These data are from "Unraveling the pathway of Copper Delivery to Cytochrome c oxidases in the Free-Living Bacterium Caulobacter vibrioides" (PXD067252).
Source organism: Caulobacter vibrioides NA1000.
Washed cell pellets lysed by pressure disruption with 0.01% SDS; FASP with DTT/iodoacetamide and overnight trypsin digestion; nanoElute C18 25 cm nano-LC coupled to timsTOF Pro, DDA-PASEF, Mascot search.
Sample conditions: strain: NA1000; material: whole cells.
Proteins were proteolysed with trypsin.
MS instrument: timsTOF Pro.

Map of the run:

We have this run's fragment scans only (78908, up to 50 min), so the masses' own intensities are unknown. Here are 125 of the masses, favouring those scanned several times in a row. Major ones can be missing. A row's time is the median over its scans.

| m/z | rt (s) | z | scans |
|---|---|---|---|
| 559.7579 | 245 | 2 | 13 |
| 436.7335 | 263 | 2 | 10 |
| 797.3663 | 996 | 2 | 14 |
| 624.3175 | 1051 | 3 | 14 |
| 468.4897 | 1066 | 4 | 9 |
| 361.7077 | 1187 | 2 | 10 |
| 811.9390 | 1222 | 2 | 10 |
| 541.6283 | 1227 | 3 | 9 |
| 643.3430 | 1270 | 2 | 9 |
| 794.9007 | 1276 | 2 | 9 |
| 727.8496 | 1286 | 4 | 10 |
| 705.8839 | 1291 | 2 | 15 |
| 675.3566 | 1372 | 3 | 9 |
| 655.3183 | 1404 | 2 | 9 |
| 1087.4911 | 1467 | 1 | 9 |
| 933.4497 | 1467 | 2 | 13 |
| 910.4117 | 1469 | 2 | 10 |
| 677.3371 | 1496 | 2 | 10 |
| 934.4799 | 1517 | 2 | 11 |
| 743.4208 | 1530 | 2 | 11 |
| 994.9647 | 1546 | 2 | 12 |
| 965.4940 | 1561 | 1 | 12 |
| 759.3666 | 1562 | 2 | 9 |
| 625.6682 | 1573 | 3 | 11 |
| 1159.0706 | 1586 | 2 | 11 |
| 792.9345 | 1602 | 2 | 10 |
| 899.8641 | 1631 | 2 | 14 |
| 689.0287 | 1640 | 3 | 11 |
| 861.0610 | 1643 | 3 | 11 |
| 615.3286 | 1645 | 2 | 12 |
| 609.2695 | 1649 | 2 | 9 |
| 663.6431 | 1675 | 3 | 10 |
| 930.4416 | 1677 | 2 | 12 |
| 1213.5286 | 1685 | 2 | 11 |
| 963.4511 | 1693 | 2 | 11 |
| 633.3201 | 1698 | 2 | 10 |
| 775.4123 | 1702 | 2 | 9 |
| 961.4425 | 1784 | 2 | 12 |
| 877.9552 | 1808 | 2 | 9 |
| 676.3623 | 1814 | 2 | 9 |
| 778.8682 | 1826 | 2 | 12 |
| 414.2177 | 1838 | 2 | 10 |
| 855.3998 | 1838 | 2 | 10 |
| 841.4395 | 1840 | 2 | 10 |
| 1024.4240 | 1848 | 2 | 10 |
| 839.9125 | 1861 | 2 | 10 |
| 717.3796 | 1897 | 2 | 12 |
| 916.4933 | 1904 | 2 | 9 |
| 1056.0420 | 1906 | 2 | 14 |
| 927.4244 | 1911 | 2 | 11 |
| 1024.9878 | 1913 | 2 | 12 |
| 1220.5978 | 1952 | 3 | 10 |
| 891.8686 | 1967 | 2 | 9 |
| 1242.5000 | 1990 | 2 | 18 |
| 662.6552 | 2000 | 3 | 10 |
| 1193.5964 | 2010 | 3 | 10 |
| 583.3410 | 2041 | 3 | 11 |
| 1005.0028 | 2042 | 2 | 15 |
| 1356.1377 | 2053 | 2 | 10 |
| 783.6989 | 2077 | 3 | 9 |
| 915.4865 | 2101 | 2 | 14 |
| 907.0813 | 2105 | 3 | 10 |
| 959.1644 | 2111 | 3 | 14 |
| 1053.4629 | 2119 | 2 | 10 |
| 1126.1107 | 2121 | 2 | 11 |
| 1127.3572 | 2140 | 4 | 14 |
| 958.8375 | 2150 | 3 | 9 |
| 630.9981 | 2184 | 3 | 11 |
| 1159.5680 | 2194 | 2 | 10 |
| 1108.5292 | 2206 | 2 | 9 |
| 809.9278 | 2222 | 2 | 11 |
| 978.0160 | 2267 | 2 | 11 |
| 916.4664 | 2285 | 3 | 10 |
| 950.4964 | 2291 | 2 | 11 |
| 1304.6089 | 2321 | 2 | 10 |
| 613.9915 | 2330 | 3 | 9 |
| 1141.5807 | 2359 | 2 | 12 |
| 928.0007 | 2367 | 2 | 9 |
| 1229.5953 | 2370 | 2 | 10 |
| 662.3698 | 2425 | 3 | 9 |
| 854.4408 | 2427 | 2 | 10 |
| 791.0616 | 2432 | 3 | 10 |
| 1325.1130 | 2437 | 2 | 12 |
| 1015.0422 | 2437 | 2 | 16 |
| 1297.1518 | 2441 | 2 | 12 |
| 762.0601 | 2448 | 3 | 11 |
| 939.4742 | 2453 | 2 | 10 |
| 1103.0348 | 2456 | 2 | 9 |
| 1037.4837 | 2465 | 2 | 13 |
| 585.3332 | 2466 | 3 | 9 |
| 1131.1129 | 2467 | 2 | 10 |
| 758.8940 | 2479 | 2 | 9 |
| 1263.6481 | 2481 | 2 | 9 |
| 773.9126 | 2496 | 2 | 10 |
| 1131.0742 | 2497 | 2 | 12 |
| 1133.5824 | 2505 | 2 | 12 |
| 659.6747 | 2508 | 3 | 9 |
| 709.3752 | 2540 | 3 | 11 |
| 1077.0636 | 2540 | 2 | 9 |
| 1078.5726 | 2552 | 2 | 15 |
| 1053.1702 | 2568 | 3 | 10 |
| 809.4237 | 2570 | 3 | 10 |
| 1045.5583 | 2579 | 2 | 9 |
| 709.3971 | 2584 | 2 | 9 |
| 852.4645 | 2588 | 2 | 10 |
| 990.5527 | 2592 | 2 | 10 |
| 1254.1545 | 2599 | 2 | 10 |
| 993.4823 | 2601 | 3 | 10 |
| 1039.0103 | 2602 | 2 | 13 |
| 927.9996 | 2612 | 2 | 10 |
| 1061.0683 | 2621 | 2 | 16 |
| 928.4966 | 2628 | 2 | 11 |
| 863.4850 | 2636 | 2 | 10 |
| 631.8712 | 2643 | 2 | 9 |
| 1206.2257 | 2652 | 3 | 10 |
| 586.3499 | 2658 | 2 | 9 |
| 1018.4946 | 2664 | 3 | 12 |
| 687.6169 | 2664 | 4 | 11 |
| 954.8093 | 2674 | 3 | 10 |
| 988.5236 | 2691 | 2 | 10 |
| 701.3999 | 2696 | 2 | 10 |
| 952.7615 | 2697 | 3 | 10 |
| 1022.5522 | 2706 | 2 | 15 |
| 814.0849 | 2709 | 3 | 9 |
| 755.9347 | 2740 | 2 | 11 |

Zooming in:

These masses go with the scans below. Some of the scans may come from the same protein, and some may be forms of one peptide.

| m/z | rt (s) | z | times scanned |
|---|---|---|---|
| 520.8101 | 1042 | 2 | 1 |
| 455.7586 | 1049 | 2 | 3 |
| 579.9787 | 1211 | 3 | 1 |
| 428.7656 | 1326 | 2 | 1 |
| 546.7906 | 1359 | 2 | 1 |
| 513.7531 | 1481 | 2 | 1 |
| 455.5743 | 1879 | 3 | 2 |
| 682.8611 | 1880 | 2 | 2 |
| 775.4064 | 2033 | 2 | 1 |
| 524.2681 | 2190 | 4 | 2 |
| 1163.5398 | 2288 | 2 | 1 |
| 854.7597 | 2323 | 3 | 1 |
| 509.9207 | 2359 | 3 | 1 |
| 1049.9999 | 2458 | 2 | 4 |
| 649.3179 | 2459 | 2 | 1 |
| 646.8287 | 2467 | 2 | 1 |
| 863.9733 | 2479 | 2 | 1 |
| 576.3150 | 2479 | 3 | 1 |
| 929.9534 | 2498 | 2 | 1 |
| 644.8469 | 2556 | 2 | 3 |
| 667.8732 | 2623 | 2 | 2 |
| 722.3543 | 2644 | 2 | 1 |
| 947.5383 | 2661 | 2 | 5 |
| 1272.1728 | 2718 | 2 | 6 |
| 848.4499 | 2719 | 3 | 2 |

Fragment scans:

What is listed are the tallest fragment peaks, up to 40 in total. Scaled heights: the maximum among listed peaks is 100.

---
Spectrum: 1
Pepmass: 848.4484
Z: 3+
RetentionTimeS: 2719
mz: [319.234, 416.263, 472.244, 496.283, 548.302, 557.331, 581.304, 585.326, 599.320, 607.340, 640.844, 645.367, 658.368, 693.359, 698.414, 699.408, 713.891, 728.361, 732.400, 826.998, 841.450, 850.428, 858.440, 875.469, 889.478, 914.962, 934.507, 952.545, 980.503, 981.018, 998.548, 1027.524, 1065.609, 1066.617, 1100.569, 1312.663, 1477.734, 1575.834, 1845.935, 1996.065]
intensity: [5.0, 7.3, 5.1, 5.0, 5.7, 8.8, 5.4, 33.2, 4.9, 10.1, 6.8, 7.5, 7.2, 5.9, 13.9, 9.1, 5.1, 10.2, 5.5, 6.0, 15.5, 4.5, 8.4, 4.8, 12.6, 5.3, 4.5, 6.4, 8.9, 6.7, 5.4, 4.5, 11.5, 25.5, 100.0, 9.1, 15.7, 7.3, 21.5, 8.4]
Candidates:
1. IASAEILPTAVFTEPNTGSDLGALR (90%)
Ion assignments: 416.26 y4, 889.48 y9, 1100.57 y11, 1477.73 y14, 1845.94 y18, 472.24 b5, 585.33 b6, 698.41 b7, 1066.62 b11, 1312.66 y13-H2O, 914.96 y18-NH3++, 557.33 a6

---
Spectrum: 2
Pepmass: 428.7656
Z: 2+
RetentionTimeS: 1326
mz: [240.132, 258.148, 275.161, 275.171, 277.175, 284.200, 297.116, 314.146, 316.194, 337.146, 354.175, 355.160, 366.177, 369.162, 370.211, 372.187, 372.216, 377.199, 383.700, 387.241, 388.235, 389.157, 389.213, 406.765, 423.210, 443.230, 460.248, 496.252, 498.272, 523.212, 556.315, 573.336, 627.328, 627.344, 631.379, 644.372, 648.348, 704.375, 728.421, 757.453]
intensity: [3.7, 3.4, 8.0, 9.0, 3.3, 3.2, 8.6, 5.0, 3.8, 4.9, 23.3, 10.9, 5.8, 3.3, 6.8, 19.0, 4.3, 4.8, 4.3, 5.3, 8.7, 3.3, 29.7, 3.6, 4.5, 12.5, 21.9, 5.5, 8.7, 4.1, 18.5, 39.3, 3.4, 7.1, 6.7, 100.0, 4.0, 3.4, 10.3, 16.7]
Candidates:
1. VLAIANQK (99%)
Ion assignments: 275.17 y2, 389.21 y3, 460.25 y4, 573.34 y5, 644.37 y6, 757.45 y7, 284.20 b3, 258.15 y2-NH3, 372.19 y3-NH3, 443.23 y4-NH3, 556.32 y5-NH3, 627.34 y6-NH3, 314.15 int. ANQ

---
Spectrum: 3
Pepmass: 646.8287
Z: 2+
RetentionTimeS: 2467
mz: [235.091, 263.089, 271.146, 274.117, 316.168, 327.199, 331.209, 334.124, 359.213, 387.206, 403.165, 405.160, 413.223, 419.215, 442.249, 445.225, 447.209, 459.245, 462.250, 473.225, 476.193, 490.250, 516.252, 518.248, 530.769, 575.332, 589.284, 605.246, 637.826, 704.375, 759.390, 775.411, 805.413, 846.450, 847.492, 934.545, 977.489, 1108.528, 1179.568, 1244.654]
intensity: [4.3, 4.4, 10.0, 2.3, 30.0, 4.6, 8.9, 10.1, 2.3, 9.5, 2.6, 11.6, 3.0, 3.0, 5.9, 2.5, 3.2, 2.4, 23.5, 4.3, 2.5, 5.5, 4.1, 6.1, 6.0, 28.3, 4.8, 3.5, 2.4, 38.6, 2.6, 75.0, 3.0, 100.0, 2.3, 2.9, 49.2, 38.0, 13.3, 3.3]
Candidates:
1. LAMMAAEIMGVR (99%)
Ion assignments: 331.21 y3, 462.25 y4, 575.33 y5, 704.38 y6, 775.41 y7, 846.45 y8, 977.49 y9, 1108.53 y10, 1179.57 y11, 316.17 b3, 447.21 b4, 518.25 b5, 589.28 b6, 445.23 y4-NH3, 419.22 a4, 490.25 a5, 637.83 prec-H2O++, 263.09 int. MM, 334.12 int. AMM, 403.17 int. MAAE, 405.16 int. AMMA

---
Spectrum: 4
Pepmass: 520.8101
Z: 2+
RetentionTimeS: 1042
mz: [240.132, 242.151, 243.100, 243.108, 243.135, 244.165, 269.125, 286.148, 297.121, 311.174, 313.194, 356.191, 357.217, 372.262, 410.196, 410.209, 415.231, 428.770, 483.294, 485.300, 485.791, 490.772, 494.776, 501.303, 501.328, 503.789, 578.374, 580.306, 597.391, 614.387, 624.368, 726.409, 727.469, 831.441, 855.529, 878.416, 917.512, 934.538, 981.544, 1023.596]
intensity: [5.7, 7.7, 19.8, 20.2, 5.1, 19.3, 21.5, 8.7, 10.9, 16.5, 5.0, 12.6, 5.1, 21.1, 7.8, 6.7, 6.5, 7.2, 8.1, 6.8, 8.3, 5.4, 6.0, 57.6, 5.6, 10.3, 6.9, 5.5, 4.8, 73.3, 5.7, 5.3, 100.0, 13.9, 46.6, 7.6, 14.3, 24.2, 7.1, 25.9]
Candidates:
1. ANGALIEKPK (99%)
Ion assignments: 244.17 y2, 372.26 y3, 501.30 y4, 614.39 y5, 727.47 y6, 855.53 y8, 243.11 b3, 483.29 y4-H2O, 297.12 b4-NH3, 242.15 int. GAL, 243.14 int. IE, 356.19 int. NGAL

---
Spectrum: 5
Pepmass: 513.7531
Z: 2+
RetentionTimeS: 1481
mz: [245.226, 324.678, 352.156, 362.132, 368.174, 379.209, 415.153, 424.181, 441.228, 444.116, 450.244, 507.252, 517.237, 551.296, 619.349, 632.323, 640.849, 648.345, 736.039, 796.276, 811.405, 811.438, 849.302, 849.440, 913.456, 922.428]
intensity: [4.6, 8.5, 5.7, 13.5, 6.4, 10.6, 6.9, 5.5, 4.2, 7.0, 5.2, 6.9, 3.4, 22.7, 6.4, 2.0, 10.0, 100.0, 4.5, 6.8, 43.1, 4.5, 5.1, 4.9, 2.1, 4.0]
Candidates:
1. NTYPTGAFR (99%)
Ion assignments: 450.24 y4, 551.30 y5, 648.35 y6, 324.68 y6++, 811.41 y7, 362.13 b3-NH3

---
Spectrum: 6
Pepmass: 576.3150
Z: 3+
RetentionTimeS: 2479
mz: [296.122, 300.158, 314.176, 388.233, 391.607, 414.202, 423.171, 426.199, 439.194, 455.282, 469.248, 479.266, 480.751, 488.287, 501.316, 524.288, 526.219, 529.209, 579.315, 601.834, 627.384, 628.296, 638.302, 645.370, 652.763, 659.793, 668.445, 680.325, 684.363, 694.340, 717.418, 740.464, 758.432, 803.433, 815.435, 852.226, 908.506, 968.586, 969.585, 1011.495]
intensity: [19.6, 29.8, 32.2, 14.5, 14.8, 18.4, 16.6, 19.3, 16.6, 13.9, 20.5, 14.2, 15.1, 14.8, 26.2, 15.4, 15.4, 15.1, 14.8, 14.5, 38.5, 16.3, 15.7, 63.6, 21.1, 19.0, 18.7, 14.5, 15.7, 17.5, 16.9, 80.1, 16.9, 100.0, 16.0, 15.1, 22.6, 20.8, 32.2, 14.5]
Candidates:
1. VALDPDTVLSAGSLAAAR (60%)
Ion assignments: 388.23 y4, 501.32 y5, 645.37 y7, 803.43 y9, 694.34 b7-H2O, 300.16 int. ALD

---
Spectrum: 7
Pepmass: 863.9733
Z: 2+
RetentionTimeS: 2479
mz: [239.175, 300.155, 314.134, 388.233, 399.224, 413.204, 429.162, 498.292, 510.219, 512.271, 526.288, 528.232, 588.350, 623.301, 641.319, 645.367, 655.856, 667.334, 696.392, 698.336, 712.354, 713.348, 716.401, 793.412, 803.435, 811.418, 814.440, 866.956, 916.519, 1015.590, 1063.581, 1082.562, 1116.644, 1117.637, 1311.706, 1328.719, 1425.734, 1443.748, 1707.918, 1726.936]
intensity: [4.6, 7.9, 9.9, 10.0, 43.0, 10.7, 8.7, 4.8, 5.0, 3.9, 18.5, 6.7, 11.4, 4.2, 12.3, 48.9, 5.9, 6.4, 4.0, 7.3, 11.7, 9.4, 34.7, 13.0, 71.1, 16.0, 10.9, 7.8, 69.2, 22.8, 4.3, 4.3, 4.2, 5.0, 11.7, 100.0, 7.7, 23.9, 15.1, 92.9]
Candidates:
1. VALDPDTVLSAGSLAAAR (99%)
Ion assignments: 388.23 y4, 588.35 y6, 645.37 y7, 716.40 y8, 803.44 y9, 916.52 y10, 1015.59 y11, 1116.64 y12, 1328.72 y14, 1443.75 y15, 814.44 y17++, 399.22 b4, 712.35 b7, 811.42 b8, 1082.56 b11, 1311.71 y14-NH3, 655.86 y14-H2O++, 1425.73 y15-H2O, 793.41 b8-H2O, 1726.94 prec, 300.16 int. ALD, 314.13 int. PDT, 413.20 int. PDTV, 429.16 int. DPDT, 526.29 int. PDTVL

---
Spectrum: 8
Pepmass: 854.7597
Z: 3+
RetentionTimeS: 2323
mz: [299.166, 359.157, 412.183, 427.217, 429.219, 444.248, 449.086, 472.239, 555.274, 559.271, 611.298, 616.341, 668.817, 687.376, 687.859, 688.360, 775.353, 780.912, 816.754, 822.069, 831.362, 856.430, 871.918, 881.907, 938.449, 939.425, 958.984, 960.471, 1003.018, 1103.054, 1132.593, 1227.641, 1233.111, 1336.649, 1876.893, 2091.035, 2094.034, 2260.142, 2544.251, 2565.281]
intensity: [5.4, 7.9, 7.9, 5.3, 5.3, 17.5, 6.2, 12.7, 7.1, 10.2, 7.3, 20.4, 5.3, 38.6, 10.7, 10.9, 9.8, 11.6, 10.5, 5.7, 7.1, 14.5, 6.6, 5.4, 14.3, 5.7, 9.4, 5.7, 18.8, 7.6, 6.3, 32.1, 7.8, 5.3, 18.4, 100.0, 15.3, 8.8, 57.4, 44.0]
Candidates:
1. VSDGISSEDIGKFPSENIAEAIQR (90%)
Ion assignments: 616.34 y5, 687.38 y6, 1227.64 y11, 687.86 y12++, 958.98 y17++, 2091.04 y19, 359.16 b4, 472.24 b5, 559.27 b6, 775.35 b8, 881.91 b17++, 938.45 b18++, 444.25 a5, 688.36 y12++ iso1

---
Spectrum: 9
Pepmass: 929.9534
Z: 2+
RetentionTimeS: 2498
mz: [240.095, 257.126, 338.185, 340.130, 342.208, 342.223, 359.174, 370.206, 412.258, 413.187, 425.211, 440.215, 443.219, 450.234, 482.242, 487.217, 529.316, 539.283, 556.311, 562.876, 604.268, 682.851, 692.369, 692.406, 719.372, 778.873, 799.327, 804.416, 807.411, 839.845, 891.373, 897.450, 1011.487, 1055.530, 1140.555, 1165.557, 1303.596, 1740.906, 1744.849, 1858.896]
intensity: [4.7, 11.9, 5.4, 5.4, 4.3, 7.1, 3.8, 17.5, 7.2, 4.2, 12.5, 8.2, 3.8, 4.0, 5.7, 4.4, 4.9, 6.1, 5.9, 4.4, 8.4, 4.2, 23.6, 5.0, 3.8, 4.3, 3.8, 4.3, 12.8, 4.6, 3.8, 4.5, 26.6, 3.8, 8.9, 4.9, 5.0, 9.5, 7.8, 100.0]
Candidates:
1. AQGISVYEGFDPLGSYR (99%)
Ion assignments: 338.19 y2, 425.21 y3, 482.24 y4, 692.37 y6, 807.41 y7, 1011.49 y9, 1303.60 y11, 257.13 b3, 370.21 b4, 556.31 b6, 719.37 b7, 240.10 b3-NH3, 440.22 b5-NH3, 539.28 b6-NH3, 1858.90 prec

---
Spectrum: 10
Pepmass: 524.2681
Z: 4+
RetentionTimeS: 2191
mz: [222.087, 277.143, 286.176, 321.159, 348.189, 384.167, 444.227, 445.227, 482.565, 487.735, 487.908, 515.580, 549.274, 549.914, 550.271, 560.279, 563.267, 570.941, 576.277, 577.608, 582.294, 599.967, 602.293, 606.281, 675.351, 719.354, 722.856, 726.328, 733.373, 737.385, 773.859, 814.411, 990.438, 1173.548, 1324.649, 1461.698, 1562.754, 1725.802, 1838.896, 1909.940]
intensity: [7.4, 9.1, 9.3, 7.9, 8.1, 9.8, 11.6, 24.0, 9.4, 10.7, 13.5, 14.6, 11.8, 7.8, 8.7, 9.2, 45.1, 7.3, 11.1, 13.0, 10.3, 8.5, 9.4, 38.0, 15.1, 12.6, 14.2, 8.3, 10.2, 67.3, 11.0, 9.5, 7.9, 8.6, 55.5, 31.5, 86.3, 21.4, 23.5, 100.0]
Candidates:
1. ALALYTHLDMLDHRPGDR (99%)
Ion assignments: 444.23 y4, 737.39 y6, 606.28 y10++, 1324.65 y11, 1461.70 y12, 487.91 y12+++, 1562.75 y13, 1725.80 y14, 1838.90 y15, 1909.94 y16

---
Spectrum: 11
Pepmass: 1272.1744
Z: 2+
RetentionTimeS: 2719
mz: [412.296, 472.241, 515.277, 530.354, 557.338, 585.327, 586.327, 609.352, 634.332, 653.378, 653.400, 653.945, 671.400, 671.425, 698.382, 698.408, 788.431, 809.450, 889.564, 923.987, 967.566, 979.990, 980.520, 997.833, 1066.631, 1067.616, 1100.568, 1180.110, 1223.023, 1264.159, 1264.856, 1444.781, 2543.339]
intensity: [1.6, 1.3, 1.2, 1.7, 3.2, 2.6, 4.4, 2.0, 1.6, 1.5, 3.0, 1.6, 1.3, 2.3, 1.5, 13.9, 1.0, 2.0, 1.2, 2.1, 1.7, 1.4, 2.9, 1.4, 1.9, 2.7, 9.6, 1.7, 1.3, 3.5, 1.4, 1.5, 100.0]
The same neutral mass as scan 1, at another charge and at about the same time. The peaks in common include that scan's b5, b6, b7, b11 and y11.
Candidates:
1. IASAEILPTAVFTEPNTGSDLGALR (90%)
Ion assignments: 788.43 y8, 1100.57 y11, 1180.11 y23++, 472.24 b5, 585.33 b6, 698.41 b7, 1066.63 b11, 2543.34 prec

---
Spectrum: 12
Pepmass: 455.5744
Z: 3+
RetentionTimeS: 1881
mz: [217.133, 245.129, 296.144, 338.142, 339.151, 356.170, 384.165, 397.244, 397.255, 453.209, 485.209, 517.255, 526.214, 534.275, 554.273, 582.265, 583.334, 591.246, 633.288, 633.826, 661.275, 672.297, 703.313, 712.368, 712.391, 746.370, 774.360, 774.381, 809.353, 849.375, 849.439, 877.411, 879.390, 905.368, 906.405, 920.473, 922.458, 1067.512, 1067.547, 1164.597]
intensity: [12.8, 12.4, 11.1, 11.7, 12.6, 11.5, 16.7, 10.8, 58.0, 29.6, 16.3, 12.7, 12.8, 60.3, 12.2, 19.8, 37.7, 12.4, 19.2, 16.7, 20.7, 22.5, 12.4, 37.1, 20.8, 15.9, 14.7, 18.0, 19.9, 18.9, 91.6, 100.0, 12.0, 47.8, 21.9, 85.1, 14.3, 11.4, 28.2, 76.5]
Candidates:
1. VTPFAHEWHLK (99%)
Ion assignments: 397.26 y3, 583.33 y4, 712.37 y5, 849.44 y6, 920.47 y7, 1067.55 y8, 534.28 y8++, 1164.60 y9, 217.13 int. PF-CO, 245.13 int. PF, 356.17 int. FAH, 582.27 int. PFAHE

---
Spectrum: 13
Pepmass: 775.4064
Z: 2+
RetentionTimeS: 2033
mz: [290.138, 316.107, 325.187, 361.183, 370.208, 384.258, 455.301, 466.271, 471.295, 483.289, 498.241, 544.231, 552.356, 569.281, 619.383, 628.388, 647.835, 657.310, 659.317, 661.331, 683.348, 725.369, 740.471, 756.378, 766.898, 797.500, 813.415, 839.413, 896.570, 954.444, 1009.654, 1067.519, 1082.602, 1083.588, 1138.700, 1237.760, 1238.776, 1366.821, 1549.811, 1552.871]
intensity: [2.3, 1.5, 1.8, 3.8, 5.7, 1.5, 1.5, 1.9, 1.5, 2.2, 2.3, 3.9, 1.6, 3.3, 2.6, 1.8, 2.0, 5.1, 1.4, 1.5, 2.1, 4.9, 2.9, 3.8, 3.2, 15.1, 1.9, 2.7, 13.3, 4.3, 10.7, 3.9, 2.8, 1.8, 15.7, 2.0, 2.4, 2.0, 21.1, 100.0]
Candidates:
1. ALANLIDNGVAHADR (99%)
Ion assignments: 361.18 y3, 498.24 y4, 569.28 y5, 725.37 y7, 839.41 y8, 954.44 y9, 1067.52 y10, 647.84 y12++, 683.35 y13++, 370.21 b4, 483.29 b5, 466.27 b5-NH3, 455.30 a5, 766.90 prec-NH3++, 1549.81 prec

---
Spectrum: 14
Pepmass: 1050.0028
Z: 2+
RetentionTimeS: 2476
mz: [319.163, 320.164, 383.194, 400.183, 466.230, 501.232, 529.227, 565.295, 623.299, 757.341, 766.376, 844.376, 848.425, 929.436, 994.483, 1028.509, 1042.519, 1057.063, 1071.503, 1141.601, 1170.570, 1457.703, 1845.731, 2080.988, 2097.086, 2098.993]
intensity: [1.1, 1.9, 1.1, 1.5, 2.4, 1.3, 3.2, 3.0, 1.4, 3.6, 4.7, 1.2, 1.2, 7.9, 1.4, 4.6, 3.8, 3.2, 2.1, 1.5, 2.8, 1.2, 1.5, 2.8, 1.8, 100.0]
Candidates:
1. LGGGDELDSNLVYSNVFGDK (99%)
Ion assignments: 319.16 y3, 466.23 y4, 565.30 y5, 766.38 y7, 929.44 y8, 1028.51 y9, 1141.60 y10, 1457.70 y13, 400.18 b5, 529.23 b6, 757.34 b8, 844.38 b9, 1071.50 b11, 1170.57 b12, 501.23 a6, 2098.99 prec

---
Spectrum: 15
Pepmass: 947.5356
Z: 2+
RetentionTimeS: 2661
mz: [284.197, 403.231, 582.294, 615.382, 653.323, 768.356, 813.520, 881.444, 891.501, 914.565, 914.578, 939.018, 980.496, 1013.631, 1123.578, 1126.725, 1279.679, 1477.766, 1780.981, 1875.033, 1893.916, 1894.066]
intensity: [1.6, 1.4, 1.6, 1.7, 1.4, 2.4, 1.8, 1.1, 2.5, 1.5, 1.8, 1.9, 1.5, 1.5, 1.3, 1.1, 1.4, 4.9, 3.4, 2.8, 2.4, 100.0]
Candidates:
1. LPAANDADLVTVVLVQGAK (99%)
Ion assignments: 403.23 y4, 615.38 y6, 813.52 y8, 914.57 y9, 1013.63 y10, 1126.73 y11, 1780.98 y18, 582.29 b6, 653.32 b7, 768.36 b8, 881.44 b9, 980.50 b10, 1279.68 b13, 939.02 prec-NH3++, 1894.07 prec

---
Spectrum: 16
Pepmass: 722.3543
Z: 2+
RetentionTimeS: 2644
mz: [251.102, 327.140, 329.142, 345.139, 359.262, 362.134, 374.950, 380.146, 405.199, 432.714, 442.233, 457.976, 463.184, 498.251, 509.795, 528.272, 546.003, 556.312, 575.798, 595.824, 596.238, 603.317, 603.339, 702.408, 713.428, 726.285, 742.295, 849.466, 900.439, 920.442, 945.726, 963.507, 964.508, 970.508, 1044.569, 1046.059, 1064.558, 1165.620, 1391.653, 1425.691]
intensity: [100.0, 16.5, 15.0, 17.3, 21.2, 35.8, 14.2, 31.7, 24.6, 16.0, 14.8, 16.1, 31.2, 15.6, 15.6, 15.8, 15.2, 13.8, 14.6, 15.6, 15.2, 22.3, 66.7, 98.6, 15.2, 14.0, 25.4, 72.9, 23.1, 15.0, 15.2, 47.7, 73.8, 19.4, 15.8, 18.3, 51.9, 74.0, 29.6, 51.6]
Candidates:
1. DYTTNFVEDLVK (99%)
Ion assignments: 359.26 y3, 603.34 y5, 702.41 y6, 849.47 y7, 963.51 y8, 1064.56 y9, 1165.62 y10, 380.15 b3, 742.30 b6, 362.13 b3-H2O, 463.18 b4-H2O, 251.10 a2

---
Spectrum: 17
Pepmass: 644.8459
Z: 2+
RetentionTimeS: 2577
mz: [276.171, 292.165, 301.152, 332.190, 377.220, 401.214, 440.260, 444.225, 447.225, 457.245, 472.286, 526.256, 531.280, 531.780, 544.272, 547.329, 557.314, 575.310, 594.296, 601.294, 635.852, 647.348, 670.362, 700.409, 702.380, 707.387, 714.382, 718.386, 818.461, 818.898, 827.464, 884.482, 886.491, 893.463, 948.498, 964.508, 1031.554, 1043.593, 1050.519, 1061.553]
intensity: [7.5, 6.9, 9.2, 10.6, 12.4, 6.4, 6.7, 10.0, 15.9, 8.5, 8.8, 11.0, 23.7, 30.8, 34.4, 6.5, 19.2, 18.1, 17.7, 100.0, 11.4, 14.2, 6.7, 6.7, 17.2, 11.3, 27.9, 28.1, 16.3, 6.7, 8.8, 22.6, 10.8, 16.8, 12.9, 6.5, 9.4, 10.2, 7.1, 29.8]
Candidates:
1. NLPAWLGGFGTR (99%)
Ion assignments: 276.17 y2, 594.30 y6, 707.39 y7, 893.46 y8, 964.51 y9, 1061.55 y10, 531.28 y10++, 531.78 y10++ iso1

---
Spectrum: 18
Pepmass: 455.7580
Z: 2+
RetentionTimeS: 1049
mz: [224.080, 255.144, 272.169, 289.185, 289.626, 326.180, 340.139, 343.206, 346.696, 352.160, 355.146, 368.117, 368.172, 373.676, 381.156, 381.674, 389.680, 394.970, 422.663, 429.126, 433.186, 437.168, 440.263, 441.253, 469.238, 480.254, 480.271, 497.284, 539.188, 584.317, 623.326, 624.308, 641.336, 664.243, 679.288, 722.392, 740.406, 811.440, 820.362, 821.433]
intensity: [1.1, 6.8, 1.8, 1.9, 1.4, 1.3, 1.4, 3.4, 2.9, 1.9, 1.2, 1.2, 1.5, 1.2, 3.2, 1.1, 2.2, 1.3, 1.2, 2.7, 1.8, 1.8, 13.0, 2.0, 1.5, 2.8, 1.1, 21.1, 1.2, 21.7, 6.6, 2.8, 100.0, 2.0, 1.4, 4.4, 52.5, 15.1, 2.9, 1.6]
Candidates:
1. VAVGSGPAPR (99%)
Ion assignments: 272.17 y2, 343.21 y3, 440.26 y4, 497.28 y5, 584.32 y6, 641.34 y7, 740.41 y8, 811.44 y9, 255.14 y2-NH3, 326.18 y3-NH3, 480.25 y5-NH3, 623.33 y7-H2O, 624.31 y7-NH3, 722.39 y8-H2O

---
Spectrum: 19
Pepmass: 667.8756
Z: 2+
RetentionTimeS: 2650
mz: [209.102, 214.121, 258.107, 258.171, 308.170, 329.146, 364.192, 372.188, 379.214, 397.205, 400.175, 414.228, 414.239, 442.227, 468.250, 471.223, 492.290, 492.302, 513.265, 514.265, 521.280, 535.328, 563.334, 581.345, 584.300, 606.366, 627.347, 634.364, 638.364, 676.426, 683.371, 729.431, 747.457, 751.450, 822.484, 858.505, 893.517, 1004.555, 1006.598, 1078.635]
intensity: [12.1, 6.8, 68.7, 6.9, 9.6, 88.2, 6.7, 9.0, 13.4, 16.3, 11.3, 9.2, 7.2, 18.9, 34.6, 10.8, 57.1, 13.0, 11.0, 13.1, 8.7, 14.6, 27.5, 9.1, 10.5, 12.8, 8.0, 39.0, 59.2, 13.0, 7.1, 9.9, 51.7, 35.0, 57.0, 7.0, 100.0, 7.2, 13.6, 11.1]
Candidates:
1. AEGALSLSIAFQK (90%)
Ion assignments: 606.37 y5, 893.52 y8, 1006.60 y9, 258.11 b3, 329.15 b4, 442.23 b5

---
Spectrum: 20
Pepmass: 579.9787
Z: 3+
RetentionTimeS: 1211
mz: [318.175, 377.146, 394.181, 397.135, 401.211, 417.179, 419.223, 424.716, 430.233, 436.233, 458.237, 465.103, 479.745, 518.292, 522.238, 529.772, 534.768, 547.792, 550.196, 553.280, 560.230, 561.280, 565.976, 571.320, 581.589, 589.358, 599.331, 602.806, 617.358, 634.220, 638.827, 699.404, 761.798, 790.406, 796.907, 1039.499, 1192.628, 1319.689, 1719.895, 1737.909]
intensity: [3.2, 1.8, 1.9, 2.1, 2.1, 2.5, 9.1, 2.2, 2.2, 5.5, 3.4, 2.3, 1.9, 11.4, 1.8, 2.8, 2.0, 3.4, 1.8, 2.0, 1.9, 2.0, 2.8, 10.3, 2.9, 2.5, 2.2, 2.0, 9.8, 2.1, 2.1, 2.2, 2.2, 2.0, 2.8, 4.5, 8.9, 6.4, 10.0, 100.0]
Candidates:
1. TRAELKGDSYVVTGNK (99%)
Ion assignments: 318.18 y3, 419.22 y4, 518.29 y5, 617.36 y6, 1039.50 y10, 458.24 b4, 571.32 b5, 699.40 b6, 436.23 b8++, 479.75 b9++, 561.28 b10++, 1319.69 b12, 401.21 y4-H2O, 1737.91 prec

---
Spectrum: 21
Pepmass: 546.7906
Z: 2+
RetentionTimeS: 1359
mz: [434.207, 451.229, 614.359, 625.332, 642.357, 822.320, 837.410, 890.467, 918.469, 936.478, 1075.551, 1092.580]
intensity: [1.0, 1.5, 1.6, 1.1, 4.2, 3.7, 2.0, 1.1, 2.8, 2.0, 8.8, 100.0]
Candidates:
1. RVTVGEFER (90%)
Ion assignments: 451.23 y3, 837.41 y7, 936.48 y8, 642.36 b6, 918.47 b8, 434.21 y3-NH3, 625.33 b6-NH3, 614.36 a6, 890.47 a8, 1092.58 prec

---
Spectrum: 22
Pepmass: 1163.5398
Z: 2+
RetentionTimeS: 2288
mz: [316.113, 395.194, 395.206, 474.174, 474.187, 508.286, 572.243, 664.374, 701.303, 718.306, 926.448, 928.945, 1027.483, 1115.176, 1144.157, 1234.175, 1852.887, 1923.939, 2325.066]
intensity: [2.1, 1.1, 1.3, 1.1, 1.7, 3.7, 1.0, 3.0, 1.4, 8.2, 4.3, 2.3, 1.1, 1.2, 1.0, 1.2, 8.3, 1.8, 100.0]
Candidates:
1. GTDEAPFPAEGM[+15.9949]SGGEIGVIGYR (90%)
Ion assignments: 395.21 y3, 508.29 y4, 664.37 y6, 1852.89 y18, 1923.94 y19, 474.19 b5, 718.31 b7

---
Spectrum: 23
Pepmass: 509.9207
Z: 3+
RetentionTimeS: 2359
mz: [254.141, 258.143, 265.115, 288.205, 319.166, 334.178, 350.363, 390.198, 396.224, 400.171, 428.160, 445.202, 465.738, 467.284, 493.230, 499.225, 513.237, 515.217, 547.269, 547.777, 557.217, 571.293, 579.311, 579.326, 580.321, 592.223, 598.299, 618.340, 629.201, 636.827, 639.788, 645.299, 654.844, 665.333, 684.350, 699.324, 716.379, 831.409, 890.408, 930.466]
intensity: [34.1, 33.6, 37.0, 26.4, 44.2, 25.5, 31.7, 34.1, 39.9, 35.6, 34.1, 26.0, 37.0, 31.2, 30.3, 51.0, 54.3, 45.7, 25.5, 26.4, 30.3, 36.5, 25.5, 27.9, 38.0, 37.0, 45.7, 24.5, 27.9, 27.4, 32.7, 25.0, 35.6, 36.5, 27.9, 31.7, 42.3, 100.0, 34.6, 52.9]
Candidates:
1. YGLTYVDHFLDGK (99%)
Ion assignments: 319.17 y3, 579.31 y5, 716.38 y6, 831.41 y7, 930.47 y8, 465.74 y8++, 547.27 y9++, 334.18 b3, 598.30 b5

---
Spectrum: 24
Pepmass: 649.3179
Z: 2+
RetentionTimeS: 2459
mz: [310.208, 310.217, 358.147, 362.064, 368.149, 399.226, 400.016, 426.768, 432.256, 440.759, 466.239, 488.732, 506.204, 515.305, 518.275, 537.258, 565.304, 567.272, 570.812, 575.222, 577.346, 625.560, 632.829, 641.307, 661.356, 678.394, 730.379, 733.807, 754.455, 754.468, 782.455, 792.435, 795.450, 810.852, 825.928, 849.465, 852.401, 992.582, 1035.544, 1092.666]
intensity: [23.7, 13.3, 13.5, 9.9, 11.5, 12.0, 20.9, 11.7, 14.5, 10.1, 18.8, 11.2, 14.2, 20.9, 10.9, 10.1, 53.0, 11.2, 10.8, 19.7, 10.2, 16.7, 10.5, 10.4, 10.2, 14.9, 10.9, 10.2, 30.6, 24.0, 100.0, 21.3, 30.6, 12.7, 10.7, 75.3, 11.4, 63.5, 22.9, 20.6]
Candidates:
1. FDWGNIVYGAR (99%)
Ion assignments: 466.24 y4, 565.30 y5, 678.39 y6, 792.44 y7, 849.47 y8, 1035.54 y9, 518.28 y9++, 506.20 b4, 661.36 y6-NH3, 567.27 y10-NH3++

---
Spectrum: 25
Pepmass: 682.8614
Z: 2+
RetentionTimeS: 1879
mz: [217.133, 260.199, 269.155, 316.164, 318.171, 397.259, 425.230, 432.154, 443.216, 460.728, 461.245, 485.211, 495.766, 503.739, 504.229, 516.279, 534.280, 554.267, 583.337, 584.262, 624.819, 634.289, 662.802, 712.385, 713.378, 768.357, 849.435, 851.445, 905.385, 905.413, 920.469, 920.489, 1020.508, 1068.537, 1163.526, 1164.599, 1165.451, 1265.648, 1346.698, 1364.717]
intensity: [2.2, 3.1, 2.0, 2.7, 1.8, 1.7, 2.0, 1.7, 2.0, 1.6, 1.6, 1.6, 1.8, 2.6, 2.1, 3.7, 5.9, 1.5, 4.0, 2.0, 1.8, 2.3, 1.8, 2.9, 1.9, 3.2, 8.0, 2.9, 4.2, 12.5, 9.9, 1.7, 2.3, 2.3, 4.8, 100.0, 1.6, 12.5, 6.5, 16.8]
The same neutral mass as scan 12, at another charge and at about the same time. Shared peaks include scan 12's y3, y4, y5, y6, y7, y8++ and y9.
Candidates:
1. VTPFAHEWHLK (99%)
Ion assignments: 260.20 y2, 397.26 y3, 583.34 y4, 712.39 y5, 849.44 y6, 425.23 y6++, 920.47 y7, 534.28 y8++, 1164.60 y9, 1265.65 y10, 516.28 b5, 624.82 y10-NH3++, 318.17 b6-H2O++, 1364.72 prec, 316.16 int. PFA

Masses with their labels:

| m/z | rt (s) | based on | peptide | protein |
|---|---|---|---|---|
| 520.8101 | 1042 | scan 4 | ANGALIEKPK | Potassium channel protein (A0A0H3CA15) |
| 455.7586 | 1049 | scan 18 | VAVGSGPAPR | Conserved hypothetical secreted protein (A0A0H3CD68) |
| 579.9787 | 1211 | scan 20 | TRAELKGDSYVVTGNK | Acyl-CoA dehydrogenase (A0A0H3CAZ0) |
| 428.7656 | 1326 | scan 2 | VLAIANQK | parA |
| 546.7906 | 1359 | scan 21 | RVTVGEFER | Potassium channel protein (A0A0H3CA15) |
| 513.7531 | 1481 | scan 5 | NTYPTGAFR | TonB-dependent receptor (A0A0H3C423) |
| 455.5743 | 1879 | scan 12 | VTPFAHEWHLK | Acyl-CoA dehydrogenase (A0A0H3CAZ0) |
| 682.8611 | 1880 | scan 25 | VTPFAHEWHLK | Acyl-CoA dehydrogenase (A0A0H3CAZ0) |
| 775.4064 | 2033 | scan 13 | ALANLIDNGVAHADR | histidine kinase (A0A0H3CDR0) |
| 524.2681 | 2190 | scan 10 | ALALYTHLDMLDHRPGDR | Acetylspermidine deacetylase (A0A0H3CB98) |
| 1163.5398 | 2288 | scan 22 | GTDEAPFPAEGM[+15.9949]SGGEIGVIGYR | Acyl-CoA dehydrogenase (A0A0H3CAZ0) |
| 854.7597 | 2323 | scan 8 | VSDGISSEDIGKFPSENIAEAIQR | TonB-dependent receptor (A0A0H3C423) |
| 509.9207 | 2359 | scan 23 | YGLTYVDHFLDGK | TonB-dependent receptor (A0A0H3C423) |
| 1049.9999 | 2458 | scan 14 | LGGGDELDSNLVYSNVFGDK | TonB-dependent receptor (A0A0H3C715) |
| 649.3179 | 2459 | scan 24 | FDWGNIVYGAR | TonB-dependent receptor (A0A0H3C715) |
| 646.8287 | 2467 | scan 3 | LAMMAAEIMGVR | Acyl-CoA dehydrogenase (A0A0H3CAZ0) |
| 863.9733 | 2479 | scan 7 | VALDPDTVLSAGSLAAAR | Acetylspermidine deacetylase (A0A0H3CB98) |
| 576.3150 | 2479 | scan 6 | VALDPDTVLSAGSLAAAR (uncertain) | Acetylspermidine deacetylase (A0A0H3CB98), if the peptide is right |
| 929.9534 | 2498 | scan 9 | AQGISVYEGFDPLGSYR | TonB-dependent receptor (A0A0H3C423) |
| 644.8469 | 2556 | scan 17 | NLPAWLGGFGTR | TonB-dependent receptor (A0A0H3C715) |
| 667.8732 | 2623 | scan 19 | AEGALSLSIAFQK | histidine kinase (A0A0H3CDR0) |
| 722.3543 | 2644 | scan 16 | DYTTNFVEDLVK | TonB-dependent receptor (A0A0H3C715) |
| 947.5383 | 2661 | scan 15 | LPAANDADLVTVVLVQGAK | Conserved hypothetical secreted protein (A0A0H3CD68) |
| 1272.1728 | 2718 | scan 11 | IASAEILPTAVFTEPNTGSDLGALR | Acyl-CoA dehydrogenase (A0A0H3CAZ0) |
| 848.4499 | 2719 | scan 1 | IASAEILPTAVFTEPNTGSDLGALR | Acyl-CoA dehydrogenase (A0A0H3CAZ0) |

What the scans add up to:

- Scans 1, 3, 11, 12, 20, 22 and 25: 5 peptides of Acyl-CoA dehydrogenase (CCNA_03184, A0A0H3CAZ0). These scans cover residues 196-206, 286-326, 364-386 and 467-478 of its 564 residues.
- Scans 4 and 21: 2 peptides of Potassium channel protein (CCNA_01688, A0A0H3CA15). These scans cover residues 291-299 and 311-320 of its 347 residues.
- Scans 5, 8, 9 and 23: 4 peptides of TonB-dependent receptor (CCNA_00573, A0A0H3C423). These scans cover residues 102-125, 236-248, 451-459 and 550-566 of its 923 residues.
- Scans 7 and 10: 2 peptides of Acetylspermidine deacetylase (CCNA_02153, A0A0H3CB98). These scans cover residues 2-19 and 77-94 of its 306 residues. Scan 6 may belong here too.
- Scans 13 and 19: 2 peptides of histidine kinase (CCNA_03027, A0A0H3CDR0). These scans cover residues 86-98 and 345-359 of its 445 residues.
- Scans 14, 16, 17 and 24: 4 peptides of TonB-dependent receptor (CCNA_01047, A0A0H3C715). These scans cover residues 192-211, 523-534, 565-575 and 752-763 of its 903 residues.
- Scans 15 and 18: 2 peptides of Conserved hypothetical secreted protein (CCNA_03780, A0A0H3CD68). These scans cover residues 148-157 and 210-228 of its 244 residues.